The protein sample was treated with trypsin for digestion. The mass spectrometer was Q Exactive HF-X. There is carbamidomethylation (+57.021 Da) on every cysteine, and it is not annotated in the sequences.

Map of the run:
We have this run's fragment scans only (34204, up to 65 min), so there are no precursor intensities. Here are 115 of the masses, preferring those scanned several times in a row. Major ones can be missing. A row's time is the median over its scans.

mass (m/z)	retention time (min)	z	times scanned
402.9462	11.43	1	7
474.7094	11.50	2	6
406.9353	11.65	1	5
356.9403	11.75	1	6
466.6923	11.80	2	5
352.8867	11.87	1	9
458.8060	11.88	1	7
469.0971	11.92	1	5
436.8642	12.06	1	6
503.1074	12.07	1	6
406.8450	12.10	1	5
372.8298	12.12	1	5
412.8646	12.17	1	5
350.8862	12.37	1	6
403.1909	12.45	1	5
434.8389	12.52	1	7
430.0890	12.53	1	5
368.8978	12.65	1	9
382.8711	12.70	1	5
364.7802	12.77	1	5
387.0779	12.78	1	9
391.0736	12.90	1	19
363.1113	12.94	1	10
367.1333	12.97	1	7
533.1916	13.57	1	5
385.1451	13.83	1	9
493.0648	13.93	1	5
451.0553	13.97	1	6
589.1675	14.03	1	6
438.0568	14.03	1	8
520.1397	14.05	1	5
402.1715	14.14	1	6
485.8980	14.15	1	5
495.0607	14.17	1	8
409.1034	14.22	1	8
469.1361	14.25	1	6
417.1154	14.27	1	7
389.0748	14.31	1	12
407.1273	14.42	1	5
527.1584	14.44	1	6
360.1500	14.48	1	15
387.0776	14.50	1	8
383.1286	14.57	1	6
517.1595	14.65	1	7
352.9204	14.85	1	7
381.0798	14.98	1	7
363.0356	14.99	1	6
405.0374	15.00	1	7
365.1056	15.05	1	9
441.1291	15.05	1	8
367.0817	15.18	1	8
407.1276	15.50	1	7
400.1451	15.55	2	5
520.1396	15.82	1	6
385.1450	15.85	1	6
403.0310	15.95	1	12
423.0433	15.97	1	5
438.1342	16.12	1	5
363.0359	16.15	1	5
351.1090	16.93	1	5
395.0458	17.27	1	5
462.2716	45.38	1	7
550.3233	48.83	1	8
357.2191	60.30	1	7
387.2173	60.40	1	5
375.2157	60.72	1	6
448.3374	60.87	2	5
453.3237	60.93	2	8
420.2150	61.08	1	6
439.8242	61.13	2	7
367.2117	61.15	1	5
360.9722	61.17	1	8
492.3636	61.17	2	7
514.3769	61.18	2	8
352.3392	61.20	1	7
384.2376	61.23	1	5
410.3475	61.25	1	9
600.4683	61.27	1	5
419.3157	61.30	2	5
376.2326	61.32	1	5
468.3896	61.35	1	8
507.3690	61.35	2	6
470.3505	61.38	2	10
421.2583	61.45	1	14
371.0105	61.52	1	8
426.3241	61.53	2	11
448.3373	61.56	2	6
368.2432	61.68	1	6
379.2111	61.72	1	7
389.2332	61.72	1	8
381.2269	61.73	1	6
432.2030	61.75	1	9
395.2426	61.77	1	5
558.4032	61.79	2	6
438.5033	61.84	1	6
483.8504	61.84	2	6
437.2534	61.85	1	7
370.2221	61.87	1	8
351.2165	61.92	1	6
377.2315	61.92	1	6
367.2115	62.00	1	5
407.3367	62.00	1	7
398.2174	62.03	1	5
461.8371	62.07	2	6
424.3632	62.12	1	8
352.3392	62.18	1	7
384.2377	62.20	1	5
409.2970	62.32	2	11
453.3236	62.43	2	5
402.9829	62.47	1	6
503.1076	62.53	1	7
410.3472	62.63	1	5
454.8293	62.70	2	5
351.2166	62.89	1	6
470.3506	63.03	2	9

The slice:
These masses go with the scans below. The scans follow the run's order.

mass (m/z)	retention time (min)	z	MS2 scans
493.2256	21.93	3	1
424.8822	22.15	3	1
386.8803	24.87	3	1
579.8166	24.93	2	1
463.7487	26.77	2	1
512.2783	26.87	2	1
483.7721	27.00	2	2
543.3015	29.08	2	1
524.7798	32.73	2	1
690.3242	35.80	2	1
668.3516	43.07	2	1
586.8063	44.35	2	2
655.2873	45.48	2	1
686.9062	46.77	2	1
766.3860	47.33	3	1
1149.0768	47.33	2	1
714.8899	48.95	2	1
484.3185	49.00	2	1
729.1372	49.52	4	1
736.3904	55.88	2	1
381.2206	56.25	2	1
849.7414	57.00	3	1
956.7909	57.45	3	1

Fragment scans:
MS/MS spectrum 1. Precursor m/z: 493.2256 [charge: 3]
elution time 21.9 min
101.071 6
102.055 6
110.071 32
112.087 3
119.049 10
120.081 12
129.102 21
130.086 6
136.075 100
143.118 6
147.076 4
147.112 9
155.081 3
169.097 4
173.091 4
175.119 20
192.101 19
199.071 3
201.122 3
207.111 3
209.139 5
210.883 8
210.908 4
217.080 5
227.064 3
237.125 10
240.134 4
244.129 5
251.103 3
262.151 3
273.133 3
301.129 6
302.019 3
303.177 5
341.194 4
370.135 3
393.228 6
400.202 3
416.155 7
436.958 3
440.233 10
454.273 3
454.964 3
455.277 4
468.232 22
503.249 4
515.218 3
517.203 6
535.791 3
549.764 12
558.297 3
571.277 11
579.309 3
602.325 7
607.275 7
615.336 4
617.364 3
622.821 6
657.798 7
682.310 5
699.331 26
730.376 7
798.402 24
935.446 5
Peak assignments: y1+ +R = 175.119; y2+ +Q = 303.177; y3+ +H = 440.233; y4+ +M = 571.277; y5+ +Q = 699.331; y6+ +V = 798.402; y7+ +H = 935.446; y7++ = 468.232; y8++ +Y = 549.764; y9++ +D = 607.275; y10++ +T = 657.798; y5-NH3+ = 682.310; a2+ = 237.125; int TD-H2O = 199.071; int TD = 217.080; int YH-CO = 273.133; int YH = 301.129; int DYH = 416.155; int TDYH = 517.203; imm. Q = 101.071; imm. H = 110.071; imm. R-NH3 = 112.087; imm. Y = 136.075
Putative peptide: YTDYHVQMHQR
Match confidence: confident, 99%

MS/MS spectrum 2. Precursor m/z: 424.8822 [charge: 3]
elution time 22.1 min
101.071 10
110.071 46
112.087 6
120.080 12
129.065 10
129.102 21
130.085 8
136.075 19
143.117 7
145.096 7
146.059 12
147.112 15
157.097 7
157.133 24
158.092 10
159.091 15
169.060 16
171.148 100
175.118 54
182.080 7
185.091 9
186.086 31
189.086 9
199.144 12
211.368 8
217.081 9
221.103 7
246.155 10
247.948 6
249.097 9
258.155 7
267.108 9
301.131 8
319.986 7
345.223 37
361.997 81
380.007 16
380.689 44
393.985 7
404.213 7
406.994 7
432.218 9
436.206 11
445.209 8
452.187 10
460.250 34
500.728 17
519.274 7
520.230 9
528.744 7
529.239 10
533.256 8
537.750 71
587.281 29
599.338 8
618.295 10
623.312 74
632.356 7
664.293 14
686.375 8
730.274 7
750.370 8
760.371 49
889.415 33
Peak assignments: y1+ +R = 175.118; y2+ +A = 246.155; y3+ +V = 345.223; y4+ +D = 460.250; y5+ +Y = 623.312; y6+ +H = 760.371; y6++ = 380.689; y7+ +E = 889.415; y7++ = 445.209; y9++ +GQ = 537.750; y10++ +V = 587.281; b2+ +VV = 199.144; y1-NH3+ = 158.092; y7-H2O++ = 436.206; y8-NH3++ = 500.728; y9-H2O++ = 528.744; y9-NH3++ = 529.239; a2+ = 171.148; int VG-CO = 129.102; int VG = 157.097; int GQ = 186.086; int EH-H2O = 249.097; int EH = 267.108; int HY = 301.131; int GQEH = 452.187; imm. Q = 101.071; imm. H = 110.071; imm. R-NH3 = 112.087; imm. Y = 136.075
Putative peptide: VVGQEHYDVAR
Match confidence: confident, 99%

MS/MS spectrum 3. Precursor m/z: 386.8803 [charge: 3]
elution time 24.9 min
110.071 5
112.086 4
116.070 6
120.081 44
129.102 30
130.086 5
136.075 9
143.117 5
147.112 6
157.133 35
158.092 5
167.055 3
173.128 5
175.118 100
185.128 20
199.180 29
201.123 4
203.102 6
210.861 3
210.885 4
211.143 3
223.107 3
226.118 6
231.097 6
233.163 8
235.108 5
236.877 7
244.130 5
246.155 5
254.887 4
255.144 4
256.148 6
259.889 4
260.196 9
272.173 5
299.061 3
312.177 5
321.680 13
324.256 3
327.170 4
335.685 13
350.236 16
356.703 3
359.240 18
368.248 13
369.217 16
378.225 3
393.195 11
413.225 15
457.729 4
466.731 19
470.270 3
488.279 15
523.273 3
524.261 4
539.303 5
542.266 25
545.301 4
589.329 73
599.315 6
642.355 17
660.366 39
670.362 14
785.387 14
Peak assignments: y1+ +R = 175.118; y2+ +H = 312.177; y3+ +T = 413.225; y4+ +E = 542.266; y5+ +K = 670.362; y5++ = 335.685; y6+ +D = 785.387; y6++ = 393.195; y7++ +F = 466.731; y8++ +I = 523.273; y1-NH3+ = 158.092; y4-H2O+ = 524.261; y5-NH3++ = 327.170; y7-H2O++ = 457.729; a2+ = 199.180; imm. H = 110.071; imm. R-NH3 = 112.086; imm. F = 120.081
Putative peptide: LIFDKETHR
Match confidence: confident, 99%

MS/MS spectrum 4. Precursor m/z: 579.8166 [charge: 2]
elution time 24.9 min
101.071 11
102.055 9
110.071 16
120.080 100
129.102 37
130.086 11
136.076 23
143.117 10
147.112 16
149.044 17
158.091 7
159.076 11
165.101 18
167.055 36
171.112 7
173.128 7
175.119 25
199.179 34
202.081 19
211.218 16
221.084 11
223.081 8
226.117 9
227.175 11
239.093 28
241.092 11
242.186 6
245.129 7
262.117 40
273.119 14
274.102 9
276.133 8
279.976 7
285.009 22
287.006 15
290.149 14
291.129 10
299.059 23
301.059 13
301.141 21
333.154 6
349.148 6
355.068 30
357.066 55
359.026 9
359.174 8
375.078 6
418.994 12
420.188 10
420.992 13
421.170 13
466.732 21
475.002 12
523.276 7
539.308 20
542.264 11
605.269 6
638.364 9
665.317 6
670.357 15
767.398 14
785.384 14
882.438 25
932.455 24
Same neutral mass as scan 3, in a different charge state and at about the same time. Recurring here: that scan's y1+, y4+, y5+, y6+, y7++ and y8++.
Peak assignments: y1+ +R = 175.119; y4+ +ETH = 542.264; y5+ +K = 670.357; y6+ +D = 785.384; y7+ +F = 932.455; y7++ = 466.732; y8++ +I = 523.276; b2+ +LI = 227.175; y1-NH3+ = 158.091; a2+ = 199.179; imm. E = 102.055; imm. H = 110.071; imm. F = 120.080
Putative peptide: LIFDKETHR
Match confidence: confident, 99%

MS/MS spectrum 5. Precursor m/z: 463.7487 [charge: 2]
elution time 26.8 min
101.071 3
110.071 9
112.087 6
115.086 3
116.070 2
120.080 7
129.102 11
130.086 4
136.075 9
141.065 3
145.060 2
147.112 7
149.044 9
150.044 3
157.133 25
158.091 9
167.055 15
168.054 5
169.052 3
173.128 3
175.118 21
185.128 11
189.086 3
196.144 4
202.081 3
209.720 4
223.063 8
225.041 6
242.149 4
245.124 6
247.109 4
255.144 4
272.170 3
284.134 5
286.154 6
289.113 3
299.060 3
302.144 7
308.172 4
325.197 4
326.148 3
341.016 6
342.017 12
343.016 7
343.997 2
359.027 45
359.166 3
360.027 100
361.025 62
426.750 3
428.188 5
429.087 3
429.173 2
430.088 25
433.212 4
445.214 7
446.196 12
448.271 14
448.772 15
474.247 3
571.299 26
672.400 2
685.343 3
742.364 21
Peak assignments: y2+ +PM = 247.109; y4+ +AR = 474.247; y5+ +P = 571.299; y5++ = 286.154; y6+ +N = 685.343; y7+ +G = 742.364; b2+ +AL = 185.128; b3+ +G = 242.149; a2+ = 157.133; imm. R-NH3 = 112.087
Putative peptide: ALGNPARPM
Match confidence: likely, 65%
Other possibilities: none of these - unlikely, 35%

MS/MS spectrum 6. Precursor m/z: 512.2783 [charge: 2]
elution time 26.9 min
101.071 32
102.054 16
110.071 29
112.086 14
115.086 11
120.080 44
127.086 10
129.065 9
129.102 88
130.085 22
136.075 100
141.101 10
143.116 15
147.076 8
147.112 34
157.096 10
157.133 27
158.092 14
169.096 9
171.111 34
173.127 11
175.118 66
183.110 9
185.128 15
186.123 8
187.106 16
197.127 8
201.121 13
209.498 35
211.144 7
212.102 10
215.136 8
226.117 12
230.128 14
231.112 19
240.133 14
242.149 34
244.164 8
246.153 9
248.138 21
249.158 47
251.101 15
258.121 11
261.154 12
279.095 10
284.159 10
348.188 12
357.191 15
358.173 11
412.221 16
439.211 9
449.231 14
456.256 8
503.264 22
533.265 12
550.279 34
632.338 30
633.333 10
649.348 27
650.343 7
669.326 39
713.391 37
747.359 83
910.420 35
Peak assignments: y1+ +K = 147.112; y2+ +N = 261.154; y3+ +S = 348.188; y4+ +T = 449.231; y5+ +T = 550.279; y6+ +V = 649.348; y1-H2O+ = 129.102; y1-NH3+ = 130.085; b2-H2O+ = 258.121; b3-H2O+ = 357.191; b3-NH3+ = 358.173; b4-H2O+ = 456.256; a1+ = 101.071; a2+ = 248.138; precursor-H2O++ = 503.264; imm. F = 120.080
Putative peptide: QFVVTTSNK
Match confidence: confident, 99%

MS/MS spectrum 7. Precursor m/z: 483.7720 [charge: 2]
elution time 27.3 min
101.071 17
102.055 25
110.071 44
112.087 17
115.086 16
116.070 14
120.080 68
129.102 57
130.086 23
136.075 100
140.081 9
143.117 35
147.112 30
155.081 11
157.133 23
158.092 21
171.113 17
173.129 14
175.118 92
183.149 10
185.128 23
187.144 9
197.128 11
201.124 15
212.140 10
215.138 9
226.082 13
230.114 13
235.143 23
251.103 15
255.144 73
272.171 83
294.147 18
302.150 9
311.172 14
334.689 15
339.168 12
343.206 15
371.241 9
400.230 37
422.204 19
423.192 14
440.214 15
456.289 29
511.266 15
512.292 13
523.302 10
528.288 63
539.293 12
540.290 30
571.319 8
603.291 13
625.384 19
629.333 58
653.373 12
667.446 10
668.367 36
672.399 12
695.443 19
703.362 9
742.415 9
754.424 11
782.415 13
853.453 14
Peak assignments: y1+ +R = 175.118; y3+ +PA = 343.206; y4+ +L = 456.289; y5+ +D = 571.319; y6+ +P = 668.367; y6++ = 334.689; y7+ +N = 782.415; y8+ +A = 853.453; b2+ +IA = 185.128; y1-NH3+ = 158.092; a2+ = 157.133; imm. R-NH3 = 112.087
Putative peptide: IANPDLPAR
Match confidence: confident, 98%

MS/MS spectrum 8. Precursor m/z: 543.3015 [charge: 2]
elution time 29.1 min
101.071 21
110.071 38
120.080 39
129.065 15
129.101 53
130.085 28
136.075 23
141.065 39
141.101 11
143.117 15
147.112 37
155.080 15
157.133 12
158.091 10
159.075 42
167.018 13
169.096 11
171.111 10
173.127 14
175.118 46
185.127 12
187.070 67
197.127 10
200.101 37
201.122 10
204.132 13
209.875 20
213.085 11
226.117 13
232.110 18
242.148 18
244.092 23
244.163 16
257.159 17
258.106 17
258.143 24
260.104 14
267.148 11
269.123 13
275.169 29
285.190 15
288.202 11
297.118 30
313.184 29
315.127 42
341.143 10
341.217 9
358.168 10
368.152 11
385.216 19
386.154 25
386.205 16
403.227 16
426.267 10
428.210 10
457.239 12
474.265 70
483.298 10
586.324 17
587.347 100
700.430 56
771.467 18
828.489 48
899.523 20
Peak assignments: y1+ +K = 147.112; y2+ +Q = 275.169; y3+ +Q = 403.227; y4+ +A = 474.265; y5+ +L = 587.347; y6+ +I = 700.430; y7+ +A = 771.467; y8+ +G = 828.489; y9+ +A = 899.523; b2+ +AD = 187.070; b3+ +A = 258.106; b4+ +G = 315.127; y1-H2O+ = 129.101; y1-NH3+ = 130.085; y2-H2O+ = 257.159; y2-NH3+ = 258.143; y3-H2O+ = 385.216; y3-NH3+ = 386.205; y4-NH3+ = 457.239; b4-H2O+ = 297.118; b5-H2O+ = 368.152; a2+ = 159.075; int AG = 129.065; int AI-CO = 157.133; int AI = 185.127; int AQ = 200.101; int GAI = 242.148; int DAG = 244.092; int LAQ = 313.184; int ILAQ = 426.267; imm. Q = 101.071
Putative peptide: ADAGAILAQQK
Match confidence: confident, 99%

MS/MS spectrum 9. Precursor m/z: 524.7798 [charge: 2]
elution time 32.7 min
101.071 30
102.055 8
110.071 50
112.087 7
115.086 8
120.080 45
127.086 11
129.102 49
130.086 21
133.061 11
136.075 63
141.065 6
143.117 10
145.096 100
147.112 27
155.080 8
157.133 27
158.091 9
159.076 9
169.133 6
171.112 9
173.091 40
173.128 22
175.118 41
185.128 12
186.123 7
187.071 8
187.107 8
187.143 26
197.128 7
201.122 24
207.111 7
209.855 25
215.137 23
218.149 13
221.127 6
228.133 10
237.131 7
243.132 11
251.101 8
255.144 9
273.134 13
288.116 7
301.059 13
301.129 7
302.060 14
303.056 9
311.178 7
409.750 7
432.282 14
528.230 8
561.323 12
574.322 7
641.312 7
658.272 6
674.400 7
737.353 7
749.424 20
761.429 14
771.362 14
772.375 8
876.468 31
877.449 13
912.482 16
Peak assignments: y1+ +K = 147.112; y2+ +A = 218.149; y4+ +TL = 432.282; y5+ +E = 561.323; y6+ +L = 674.400; y7+ +S = 761.429; y8+ +D = 876.468; b2+ +TA = 173.091; b3+ +D = 288.116; y1-H2O+ = 129.102; y1-NH3+ = 130.086; y2-NH3+ = 201.122; b2-H2O+ = 155.080; a2+ = 145.096; imm. E = 102.055
Putative peptide: TADSLETLAK
Match confidence: confident, 99%

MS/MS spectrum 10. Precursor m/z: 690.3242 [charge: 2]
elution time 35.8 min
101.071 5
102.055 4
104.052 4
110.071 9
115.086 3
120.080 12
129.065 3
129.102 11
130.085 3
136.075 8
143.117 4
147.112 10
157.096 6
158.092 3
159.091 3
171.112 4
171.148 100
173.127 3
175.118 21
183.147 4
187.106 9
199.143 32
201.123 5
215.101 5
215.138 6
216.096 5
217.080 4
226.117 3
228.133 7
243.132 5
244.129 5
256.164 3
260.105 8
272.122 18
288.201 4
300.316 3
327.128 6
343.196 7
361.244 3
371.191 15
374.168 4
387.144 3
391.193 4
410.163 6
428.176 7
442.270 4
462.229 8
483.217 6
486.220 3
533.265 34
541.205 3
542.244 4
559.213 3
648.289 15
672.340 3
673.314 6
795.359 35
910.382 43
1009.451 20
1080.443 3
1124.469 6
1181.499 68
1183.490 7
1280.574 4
Peak assignments: y1+ +R = 175.118; y3+ +SE = 391.193; y4+ +A = 462.229; y5+ +A = 533.265; y6+ +D = 648.289; y7+ +F = 795.359; y8+ +D = 910.382; y9+ +V = 1009.451; y10+ +D = 1124.469; y11+ +G = 1181.499; y12+ +V = 1280.574; b2+ +VV = 199.143; b3+ +G = 256.164; b4+ +D = 371.191; y1-NH3+ = 158.092; y3-NH3+ = 374.168; a2+ = 171.148; a4+ = 343.196; int VG-CO = 129.102; int VG = 157.096; int DV-CO = 187.106; int DV = 215.101; int SE = 217.080; int VGD = 272.122; imm. E = 102.055; imm. F = 120.080
Putative peptide: VVGDVDFDAASER
Match confidence: confident, 99%

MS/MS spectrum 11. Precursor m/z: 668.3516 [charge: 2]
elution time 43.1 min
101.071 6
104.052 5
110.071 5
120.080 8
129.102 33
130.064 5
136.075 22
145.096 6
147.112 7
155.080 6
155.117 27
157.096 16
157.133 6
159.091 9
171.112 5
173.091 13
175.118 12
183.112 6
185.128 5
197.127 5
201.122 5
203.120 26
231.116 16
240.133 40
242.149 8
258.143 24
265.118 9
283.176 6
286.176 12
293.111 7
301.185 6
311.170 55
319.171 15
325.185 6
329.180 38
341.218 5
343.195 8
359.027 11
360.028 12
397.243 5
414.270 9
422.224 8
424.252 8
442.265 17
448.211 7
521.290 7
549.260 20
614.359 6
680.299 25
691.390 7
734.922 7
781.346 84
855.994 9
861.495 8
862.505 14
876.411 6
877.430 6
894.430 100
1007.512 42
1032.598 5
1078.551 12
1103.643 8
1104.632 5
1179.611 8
Peak assignments: y1+ +R = 175.118; y3+ +SG = 319.171; y4+ +E = 448.211; y5+ +T = 549.260; y6+ +M = 680.299; y7+ +T = 781.346; y8+ +I = 894.430; y9+ +L = 1007.512; y10+ +A = 1078.551; b2+ +GV = 157.096; b3+ +T = 258.143; b4+ +A = 329.180; b5+ +L = 442.265; b3-H2O+ = 240.133; b4-H2O+ = 311.170; b5-H2O+ = 424.252; a2+ = 129.102; a4+ = 301.185; a5+ = 414.270; int TA-CO = 145.096; int TA-H2O = 155.080; int AL-CO = 157.133; int TA = 173.091; int VT-H2O = 183.112; int AL = 185.128; int VT = 201.122; int TAL = 286.176; imm. M = 104.052
Putative peptide: GVTALITMTESGR
Match confidence: likely, 75%
Other possibilities: none of these - unlikely, 25%

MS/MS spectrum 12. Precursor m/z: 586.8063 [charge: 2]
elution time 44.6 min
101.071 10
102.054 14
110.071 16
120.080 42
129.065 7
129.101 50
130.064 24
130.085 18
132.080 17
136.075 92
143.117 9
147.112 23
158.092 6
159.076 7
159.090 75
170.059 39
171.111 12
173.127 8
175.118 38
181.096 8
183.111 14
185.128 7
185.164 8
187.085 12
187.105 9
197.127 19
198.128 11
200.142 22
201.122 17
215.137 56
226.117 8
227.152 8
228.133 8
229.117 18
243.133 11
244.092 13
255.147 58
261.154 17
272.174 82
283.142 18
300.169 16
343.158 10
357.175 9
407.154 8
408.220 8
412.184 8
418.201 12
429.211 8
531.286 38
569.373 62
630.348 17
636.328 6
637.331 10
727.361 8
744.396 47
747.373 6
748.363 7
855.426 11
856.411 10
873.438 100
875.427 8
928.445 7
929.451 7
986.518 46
Peak assignments: y1+ +R = 175.118; y3+ +NE = 418.201; y4+ +L = 531.286; y5+ +V = 630.348; y6+ +N = 744.396; y7+ +E = 873.438; y8+ +L = 986.518; b2+ +WL = 300.169; b3+ +E = 429.211; y1-NH3+ = 158.092; y7-H2O+ = 855.426; y7-NH3+ = 856.411; a2+ = 272.174; int ENV = 343.158; int LEN = 357.175; imm. E = 102.054; imm. W = 159.090
Putative peptide: WLENVLNER
Match confidence: confident, 99%

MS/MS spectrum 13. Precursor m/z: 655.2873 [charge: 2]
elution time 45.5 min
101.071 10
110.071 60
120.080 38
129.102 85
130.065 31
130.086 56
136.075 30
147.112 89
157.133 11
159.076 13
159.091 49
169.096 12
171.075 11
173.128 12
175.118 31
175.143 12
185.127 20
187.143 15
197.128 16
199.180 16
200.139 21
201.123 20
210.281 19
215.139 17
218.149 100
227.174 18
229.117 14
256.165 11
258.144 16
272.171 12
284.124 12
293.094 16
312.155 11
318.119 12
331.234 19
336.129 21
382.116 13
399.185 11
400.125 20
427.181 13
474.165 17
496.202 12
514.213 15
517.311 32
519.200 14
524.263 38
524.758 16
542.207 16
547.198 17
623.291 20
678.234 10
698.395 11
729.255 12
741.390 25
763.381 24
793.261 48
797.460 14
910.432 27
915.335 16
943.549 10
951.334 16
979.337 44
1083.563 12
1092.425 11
Peak assignments: y1+ +K = 147.112; y2+ +A = 218.149; y3+ +L = 331.234; y4+ +W = 517.311; y6+ +MD = 763.381; y7+ +F = 910.432; y8++ +H = 524.263; b3+ +M[Oxidation]DH = 400.125; b4+ +F = 547.198; b5+ +M = 678.234; b6+ +D = 793.261; b7+ +W = 979.337; b8+ +L = 1092.425; y1-H2O+ = 129.102; y1-NH3+ = 130.086; y2-H2O+ = 200.139; y2-NH3+ = 201.123; b3-CH4SO+ = 336.129; b3-H2O+ = 382.116; b7-CH4SO+ = 915.335; a4+ = 519.200; precursor-CH4SO++ = 623.291; int LA-CO = 157.133; int LA = 185.127; imm. H = 110.071; imm. F = 120.080; imm. W = 159.091
Putative peptide: M[Oxidation]DHFMDWLAK
Match confidence: confident, 99%

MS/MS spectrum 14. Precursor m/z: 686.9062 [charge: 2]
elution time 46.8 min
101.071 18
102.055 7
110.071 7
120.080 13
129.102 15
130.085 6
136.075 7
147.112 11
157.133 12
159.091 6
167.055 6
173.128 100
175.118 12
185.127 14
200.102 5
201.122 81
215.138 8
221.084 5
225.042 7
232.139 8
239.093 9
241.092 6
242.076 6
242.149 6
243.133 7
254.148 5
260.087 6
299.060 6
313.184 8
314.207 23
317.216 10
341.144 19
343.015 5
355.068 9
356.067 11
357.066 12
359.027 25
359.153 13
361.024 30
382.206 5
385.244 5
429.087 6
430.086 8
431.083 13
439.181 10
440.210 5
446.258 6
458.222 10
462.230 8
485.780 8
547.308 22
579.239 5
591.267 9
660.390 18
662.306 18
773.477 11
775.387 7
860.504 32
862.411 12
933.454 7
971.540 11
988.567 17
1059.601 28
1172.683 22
Peak assignments: y1+ +K = 147.112; y3+ +GL = 317.216; y4+ +E = 446.258; y5+ +T = 547.308; y6+ +I = 660.390; y7+ +I = 773.477; y8+ +S = 860.504; y9+ +Q = 988.567; y10+ +A = 1059.601; y11+ +L = 1172.683; b2+ +TV = 201.122; b3+ +L = 314.207; b4+ +A = 385.244; y1-H2O+ = 129.102; y1-NH3+ = 130.085; y9-NH3+ = 971.540; y9-H2O++ = 485.780; a2+ = 173.128; int LA-CO = 157.133; int LA = 185.127; int AQ = 200.102; int IT = 215.138; int LAQ = 313.184; imm. Q = 101.071; imm. E = 102.055
Putative peptide: TVLAQSIITEGLK
Match confidence: confident, 99%

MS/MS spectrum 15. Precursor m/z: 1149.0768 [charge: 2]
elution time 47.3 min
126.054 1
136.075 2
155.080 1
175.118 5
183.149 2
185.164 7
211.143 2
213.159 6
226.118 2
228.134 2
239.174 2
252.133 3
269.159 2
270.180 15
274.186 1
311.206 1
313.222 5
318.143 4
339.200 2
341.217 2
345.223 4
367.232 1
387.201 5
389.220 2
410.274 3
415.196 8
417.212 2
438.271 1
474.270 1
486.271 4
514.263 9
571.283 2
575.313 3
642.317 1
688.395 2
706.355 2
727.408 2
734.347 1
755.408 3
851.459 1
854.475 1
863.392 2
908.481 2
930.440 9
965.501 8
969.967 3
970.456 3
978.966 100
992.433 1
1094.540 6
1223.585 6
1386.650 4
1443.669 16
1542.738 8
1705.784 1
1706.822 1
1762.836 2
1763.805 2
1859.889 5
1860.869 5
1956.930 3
Peak assignments: y1+ +R = 175.118; y2+ +V = 274.186; y3+ +A = 345.223; y4+ +E = 474.270; y5+ +T = 575.313; y6+ +L = 688.395; y7+ +Y = 851.459; y8+ +G = 908.481; y9+ +G = 965.501; y10+ +E = 1094.540; y11+ +E = 1223.585; y12+ +Y = 1386.650; y13+ +G = 1443.669; y14+ +V = 1542.738; y16+ +GY = 1762.836; y17+ +P = 1859.889; y17++ = 930.440; y18+ +P = 1956.930; y18++ = 978.966; b2+ +LV = 213.159; b3+ +G = 270.180; b4+ +A = 341.217; b5+ +P = 438.271; b8+ +PGY = 755.408; b9+ +V = 854.475; y18-H2O++ = 969.967; y18-NH3++ = 970.456; a2+ = 185.164; a4+ = 313.222; a5+ = 410.274; a8+ = 727.408; int PG = 155.080; int GAP = 226.118; int VGA = 228.134; int PPG = 252.133; int PGY = 318.143; int PPGY = 415.196; int PGYV = 417.212; int PPGYV = 514.263; int PPGYVG = 571.283; imm. Y = 136.075
Putative peptide: LVGAPPGYVGYEEGGYLTEAVR
Match confidence: confident, 99%

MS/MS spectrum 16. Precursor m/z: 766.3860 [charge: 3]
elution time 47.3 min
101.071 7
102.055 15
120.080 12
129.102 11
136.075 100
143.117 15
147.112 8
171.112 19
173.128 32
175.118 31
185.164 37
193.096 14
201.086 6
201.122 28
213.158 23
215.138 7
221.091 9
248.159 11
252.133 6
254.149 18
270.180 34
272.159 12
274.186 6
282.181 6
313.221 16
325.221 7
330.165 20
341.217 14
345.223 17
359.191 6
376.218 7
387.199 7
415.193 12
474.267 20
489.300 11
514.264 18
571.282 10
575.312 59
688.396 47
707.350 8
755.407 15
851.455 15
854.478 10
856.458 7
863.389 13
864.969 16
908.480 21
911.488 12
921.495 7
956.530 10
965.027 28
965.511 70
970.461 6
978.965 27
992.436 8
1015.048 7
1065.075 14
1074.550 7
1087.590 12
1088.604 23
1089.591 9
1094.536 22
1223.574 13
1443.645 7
Same neutral mass as scan 15, at another charge and at about the same time. Recurring here: that scan's y5+, y6+, y7+, y8+, y9+, y10+, y11+ and y18++.
Peak assignments: y1+ +R = 175.118; y2+ +V = 274.186; y3+ +A = 345.223; y4+ +E = 474.267; y5+ +T = 575.312; y6+ +L = 688.396; y7+ +Y = 851.455; y8+ +G = 908.480; y9+ +G = 965.511; y10+ +E = 1094.536; y11+ +E = 1223.574; y18++ = 978.965; b2+ +LV = 213.158; b3+ +G = 270.180; b4+ +A = 341.217; b8+ = 755.407; b9+ +V = 854.478; b10+ +G = 911.488; b11+ +Y = 1074.550; y18-NH3++ = 970.461; a2+ = 185.164; a4+ = 313.221; int AV-CO = 143.117; int AV = 171.112; int GY-CO = 193.096; int EA = 201.086; int LT = 215.138; int GY = 221.091; int PPG = 252.133; int PPGY = 415.193; int PPGYV = 514.264; int PPGYVG = 571.282; imm. E = 102.055; imm. Y = 136.075
Putative peptide: LVGAPPGYVGYEEGGYLTEAVR
Match confidence: confident, 99%

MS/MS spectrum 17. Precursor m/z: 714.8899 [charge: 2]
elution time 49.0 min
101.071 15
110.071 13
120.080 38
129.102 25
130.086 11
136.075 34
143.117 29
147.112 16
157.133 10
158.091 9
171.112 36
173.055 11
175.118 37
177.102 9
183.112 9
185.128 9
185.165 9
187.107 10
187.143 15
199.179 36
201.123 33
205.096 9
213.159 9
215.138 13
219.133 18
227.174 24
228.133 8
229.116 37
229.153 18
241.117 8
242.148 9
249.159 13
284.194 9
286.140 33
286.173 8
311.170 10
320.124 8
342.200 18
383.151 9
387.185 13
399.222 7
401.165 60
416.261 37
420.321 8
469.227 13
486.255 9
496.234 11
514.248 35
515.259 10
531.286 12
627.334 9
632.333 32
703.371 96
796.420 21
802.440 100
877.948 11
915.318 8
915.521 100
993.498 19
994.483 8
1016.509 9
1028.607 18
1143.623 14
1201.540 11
Peak assignments: y1+ +R = 175.118; y4+ +VAA = 416.261; y5+ +D = 531.286; y6+ +T = 632.333; y7+ +A = 703.371; y8+ +V = 802.440; y9+ +L = 915.521; y10+ +I = 1028.607; y11+ +D = 1143.623; b2+ +GN[Deamidated] = 173.055; b3+ +L = 286.140; b4+ +D = 401.165; b5+ +I = 514.248; b6+ +L = 627.334; y1-NH3+ = 158.091; b4-H2O+ = 383.151; b5-H2O+ = 496.234; a5+ = 486.255; int VA-CO = 143.117; int VA = 171.112; int LV-CO = 185.165; int IL-CO = 199.179; int N[Deamidated]L-CO = 201.123; int LV = 213.159; int IL = 227.174; int N[Deamidated]L = 229.116; int VAA = 242.148; int LVA = 284.194; int LDI = 342.200; int VATD = 387.185
Putative peptide: GN[Deamidated]LDILVATDVAAR
Match confidence: confident, 98%

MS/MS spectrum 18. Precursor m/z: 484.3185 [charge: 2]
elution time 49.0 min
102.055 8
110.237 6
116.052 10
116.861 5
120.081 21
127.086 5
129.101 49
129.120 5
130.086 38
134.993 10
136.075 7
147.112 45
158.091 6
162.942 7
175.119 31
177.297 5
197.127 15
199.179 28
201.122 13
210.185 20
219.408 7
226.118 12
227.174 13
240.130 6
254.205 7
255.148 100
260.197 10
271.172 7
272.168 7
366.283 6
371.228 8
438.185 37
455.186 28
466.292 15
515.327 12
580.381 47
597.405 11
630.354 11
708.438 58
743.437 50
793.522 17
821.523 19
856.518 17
Peak assignments: no assignments
Putative peptide: none found

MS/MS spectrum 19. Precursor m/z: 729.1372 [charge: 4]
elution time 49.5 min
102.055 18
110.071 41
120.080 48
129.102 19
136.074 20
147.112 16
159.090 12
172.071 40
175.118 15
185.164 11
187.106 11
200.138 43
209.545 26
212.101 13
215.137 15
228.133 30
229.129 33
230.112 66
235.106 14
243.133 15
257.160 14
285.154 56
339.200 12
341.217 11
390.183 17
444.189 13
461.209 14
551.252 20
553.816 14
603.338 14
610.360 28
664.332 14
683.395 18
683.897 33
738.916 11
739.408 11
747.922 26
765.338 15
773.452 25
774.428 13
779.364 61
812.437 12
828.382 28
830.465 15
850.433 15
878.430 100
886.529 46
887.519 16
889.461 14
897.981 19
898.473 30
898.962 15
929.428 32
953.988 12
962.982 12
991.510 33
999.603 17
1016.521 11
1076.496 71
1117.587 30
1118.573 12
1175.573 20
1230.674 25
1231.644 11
Peak assignments: y1+ +K = 147.112; y10++ = 553.816; y11++ +I = 610.360; y12++ +F = 683.897; y13++ +Q = 747.922; y14++ +E = 812.437; y16++ +GN = 897.981; b5+ = 551.252; b6+ +I = 664.332; y1-H2O+ = 129.102; y13-H2O++ = 738.916; y13-NH3++ = 739.408; y16-NH3++ = 889.461; y17-NH3++ = 953.988; int NII = 341.217; imm. E = 102.055; imm. H = 110.071; imm. F = 120.080
Putative peptide: LGEHNINVLEGNEQFIDAANIIKHPK
Match confidence: probable, 90%

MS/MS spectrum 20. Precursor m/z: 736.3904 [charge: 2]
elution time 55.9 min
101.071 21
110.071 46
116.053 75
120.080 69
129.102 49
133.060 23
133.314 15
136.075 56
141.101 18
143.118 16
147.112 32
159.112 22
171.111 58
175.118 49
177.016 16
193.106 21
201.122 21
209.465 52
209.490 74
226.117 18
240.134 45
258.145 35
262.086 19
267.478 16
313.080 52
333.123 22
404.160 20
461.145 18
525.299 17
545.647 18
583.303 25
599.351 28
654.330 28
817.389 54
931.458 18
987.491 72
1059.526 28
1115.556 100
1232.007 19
Peak assignments: y1+ +R = 175.118; y4+ +FFN = 583.303; y5+ +A = 654.330; y6+ +Y = 817.389; y8+ +GI = 987.491; y10+ +GA = 1115.556; b2+ +LG = 171.111; b3+ +S = 258.145; b3-H2O+ = 240.134; a2+ = 143.118; imm. F = 120.080; imm. Y = 136.075
Putative peptide: LGSVGAGIYAFFNR
Match confidence: confident, 99%

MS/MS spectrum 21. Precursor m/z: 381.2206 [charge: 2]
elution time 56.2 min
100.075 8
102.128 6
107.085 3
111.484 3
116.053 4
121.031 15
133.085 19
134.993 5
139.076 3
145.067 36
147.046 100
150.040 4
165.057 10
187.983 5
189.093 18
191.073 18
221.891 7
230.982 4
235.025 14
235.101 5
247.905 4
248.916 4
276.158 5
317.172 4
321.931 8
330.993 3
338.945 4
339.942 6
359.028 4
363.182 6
Peak assignments: no assignments
Putative peptide: unknown

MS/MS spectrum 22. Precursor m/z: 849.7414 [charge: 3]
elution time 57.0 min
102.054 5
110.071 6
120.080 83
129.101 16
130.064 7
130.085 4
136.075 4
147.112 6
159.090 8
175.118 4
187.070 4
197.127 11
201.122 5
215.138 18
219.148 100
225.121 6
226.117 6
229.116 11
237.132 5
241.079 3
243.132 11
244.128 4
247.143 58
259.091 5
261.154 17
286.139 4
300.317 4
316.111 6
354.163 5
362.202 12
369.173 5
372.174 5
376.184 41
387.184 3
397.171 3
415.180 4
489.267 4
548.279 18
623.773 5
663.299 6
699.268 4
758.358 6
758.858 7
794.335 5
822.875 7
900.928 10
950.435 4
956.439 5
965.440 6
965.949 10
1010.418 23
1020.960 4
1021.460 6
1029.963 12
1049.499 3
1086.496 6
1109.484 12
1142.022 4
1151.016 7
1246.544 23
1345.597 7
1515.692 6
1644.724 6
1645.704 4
Peak assignments: y1+ +K = 147.112; y2+ +N = 261.154; y3+ +T = 362.202; y4+ +W = 548.279; y5+ +D = 663.299; y6+ +M = 794.335; y8+ +SE = 1010.418; y9+ +V = 1109.484; y10+ +H = 1246.544; y10++ = 623.773; y11+ +V = 1345.597; y13+ +GL = 1515.692; y13++ = 758.358; y14++ +E = 822.875; y16++ +GV = 900.928; y17++ +E = 965.440; y18++ +E = 1029.963; y19++ +I = 1086.496; y20++ +E = 1151.016; b2+ +FV = 247.143; b3+ +E = 376.184; b4+ +I = 489.267; y1-H2O+ = 129.101; y1-NH3+ = 130.085; y2-NH3+ = 244.128; y17-H2O++ = 956.439; y18-H2O++ = 1020.960; y18-NH3++ = 1021.460; y20-H2O++ = 1142.022; a2+ = 219.148; int EG = 187.070; int VE-CO = 201.122; int EI-CO = 215.138; int EI-H2O = 225.121; int VE = 229.116; int VH = 237.132; int EE-H2O = 241.079; int EI = 243.132; int EE = 259.091; int EGV = 286.139; int EEG = 316.111; int EIE-H2O = 354.163; int EIE = 372.174; int EEGV = 415.180; imm. E = 102.054; imm. H = 110.071; imm. F = 120.080; imm. W = 159.090; y13++ iso1 = 758.858; y17++ iso1 = 965.949
Putative peptide: FVEIEEGVEGLVHVSEMDWTNK
Match confidence: confident, 99%

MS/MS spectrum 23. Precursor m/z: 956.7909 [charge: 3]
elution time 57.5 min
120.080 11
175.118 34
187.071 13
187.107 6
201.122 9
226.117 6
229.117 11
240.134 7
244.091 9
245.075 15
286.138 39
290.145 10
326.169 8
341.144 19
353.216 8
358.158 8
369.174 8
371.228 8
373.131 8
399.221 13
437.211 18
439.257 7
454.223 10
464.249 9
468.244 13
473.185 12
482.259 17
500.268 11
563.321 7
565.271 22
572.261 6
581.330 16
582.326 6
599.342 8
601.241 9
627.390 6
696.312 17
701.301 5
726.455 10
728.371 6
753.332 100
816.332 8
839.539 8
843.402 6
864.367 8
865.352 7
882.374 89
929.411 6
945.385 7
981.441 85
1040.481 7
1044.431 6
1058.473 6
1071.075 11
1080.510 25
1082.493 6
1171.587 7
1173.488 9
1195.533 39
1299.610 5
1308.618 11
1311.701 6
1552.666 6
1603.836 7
Peak assignments: y1+ +R = 175.118; y2+ +D = 290.145; y3+ +F = 437.211; y4+ +Q = 565.271; y5+ +M = 696.312; y6+ +G = 753.332; y7+ +E = 882.374; y8+ +V = 981.441; y9+ +V = 1080.510; y10+ +D = 1195.533; y11+ +L = 1308.618; b2+ +EG = 187.071; b3+ +V = 286.138; b4+ +I = 399.221; b5+ +T = 500.268; b6+ +V = 599.342; y7-H2O+ = 864.367; y7-NH3+ = 865.352; b5-H2O+ = 482.259; b6-H2O+ = 581.330; a4+ = 371.228; int TV = 201.122; int VE = 229.117; int QD = 244.091; int DE = 245.075; int VEE = 358.158; int QDE = 373.131; int DELD = 473.185; imm. F = 120.080
Putative peptide: EGVITVEEGTGLQDELDVVEGMQFDR at M+3
Match confidence: confident, 99%

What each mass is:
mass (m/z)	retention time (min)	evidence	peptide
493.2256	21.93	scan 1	YTDYHVQMHQR
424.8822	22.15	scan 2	VVGQEHYDVAR
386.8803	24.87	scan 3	LIFDKETHR
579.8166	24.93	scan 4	LIFDKETHR
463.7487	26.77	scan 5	ALGNPARPM (uncertain)
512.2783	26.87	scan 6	QFVVTTSNK
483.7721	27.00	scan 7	IANPDLPAR
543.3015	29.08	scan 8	ADAGAILAQQK
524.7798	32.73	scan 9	TADSLETLAK
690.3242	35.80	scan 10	VVGDVDFDAASER
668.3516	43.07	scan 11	GVTALITMTESGR (uncertain)
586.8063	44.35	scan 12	WLENVLNER
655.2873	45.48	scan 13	M[Oxidation]DHFMDWLAK
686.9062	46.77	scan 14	TVLAQSIITEGLK
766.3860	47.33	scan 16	LVGAPPGYVGYEEGGYLTEAVR
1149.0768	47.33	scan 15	LVGAPPGYVGYEEGGYLTEAVR
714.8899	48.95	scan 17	GN[Deamidated]LDILVATDVAAR
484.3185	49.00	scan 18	unassigned
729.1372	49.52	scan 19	LGEHNINVLEGNEQFIDAANIIKHPK
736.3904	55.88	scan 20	LGSVGAGIYAFFNR
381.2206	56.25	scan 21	unassigned
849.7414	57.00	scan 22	FVEIEEGVEGLVHVSEMDWTNK
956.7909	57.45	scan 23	EGVITVEEGTGLQDELDVVEGMQFDR at M+3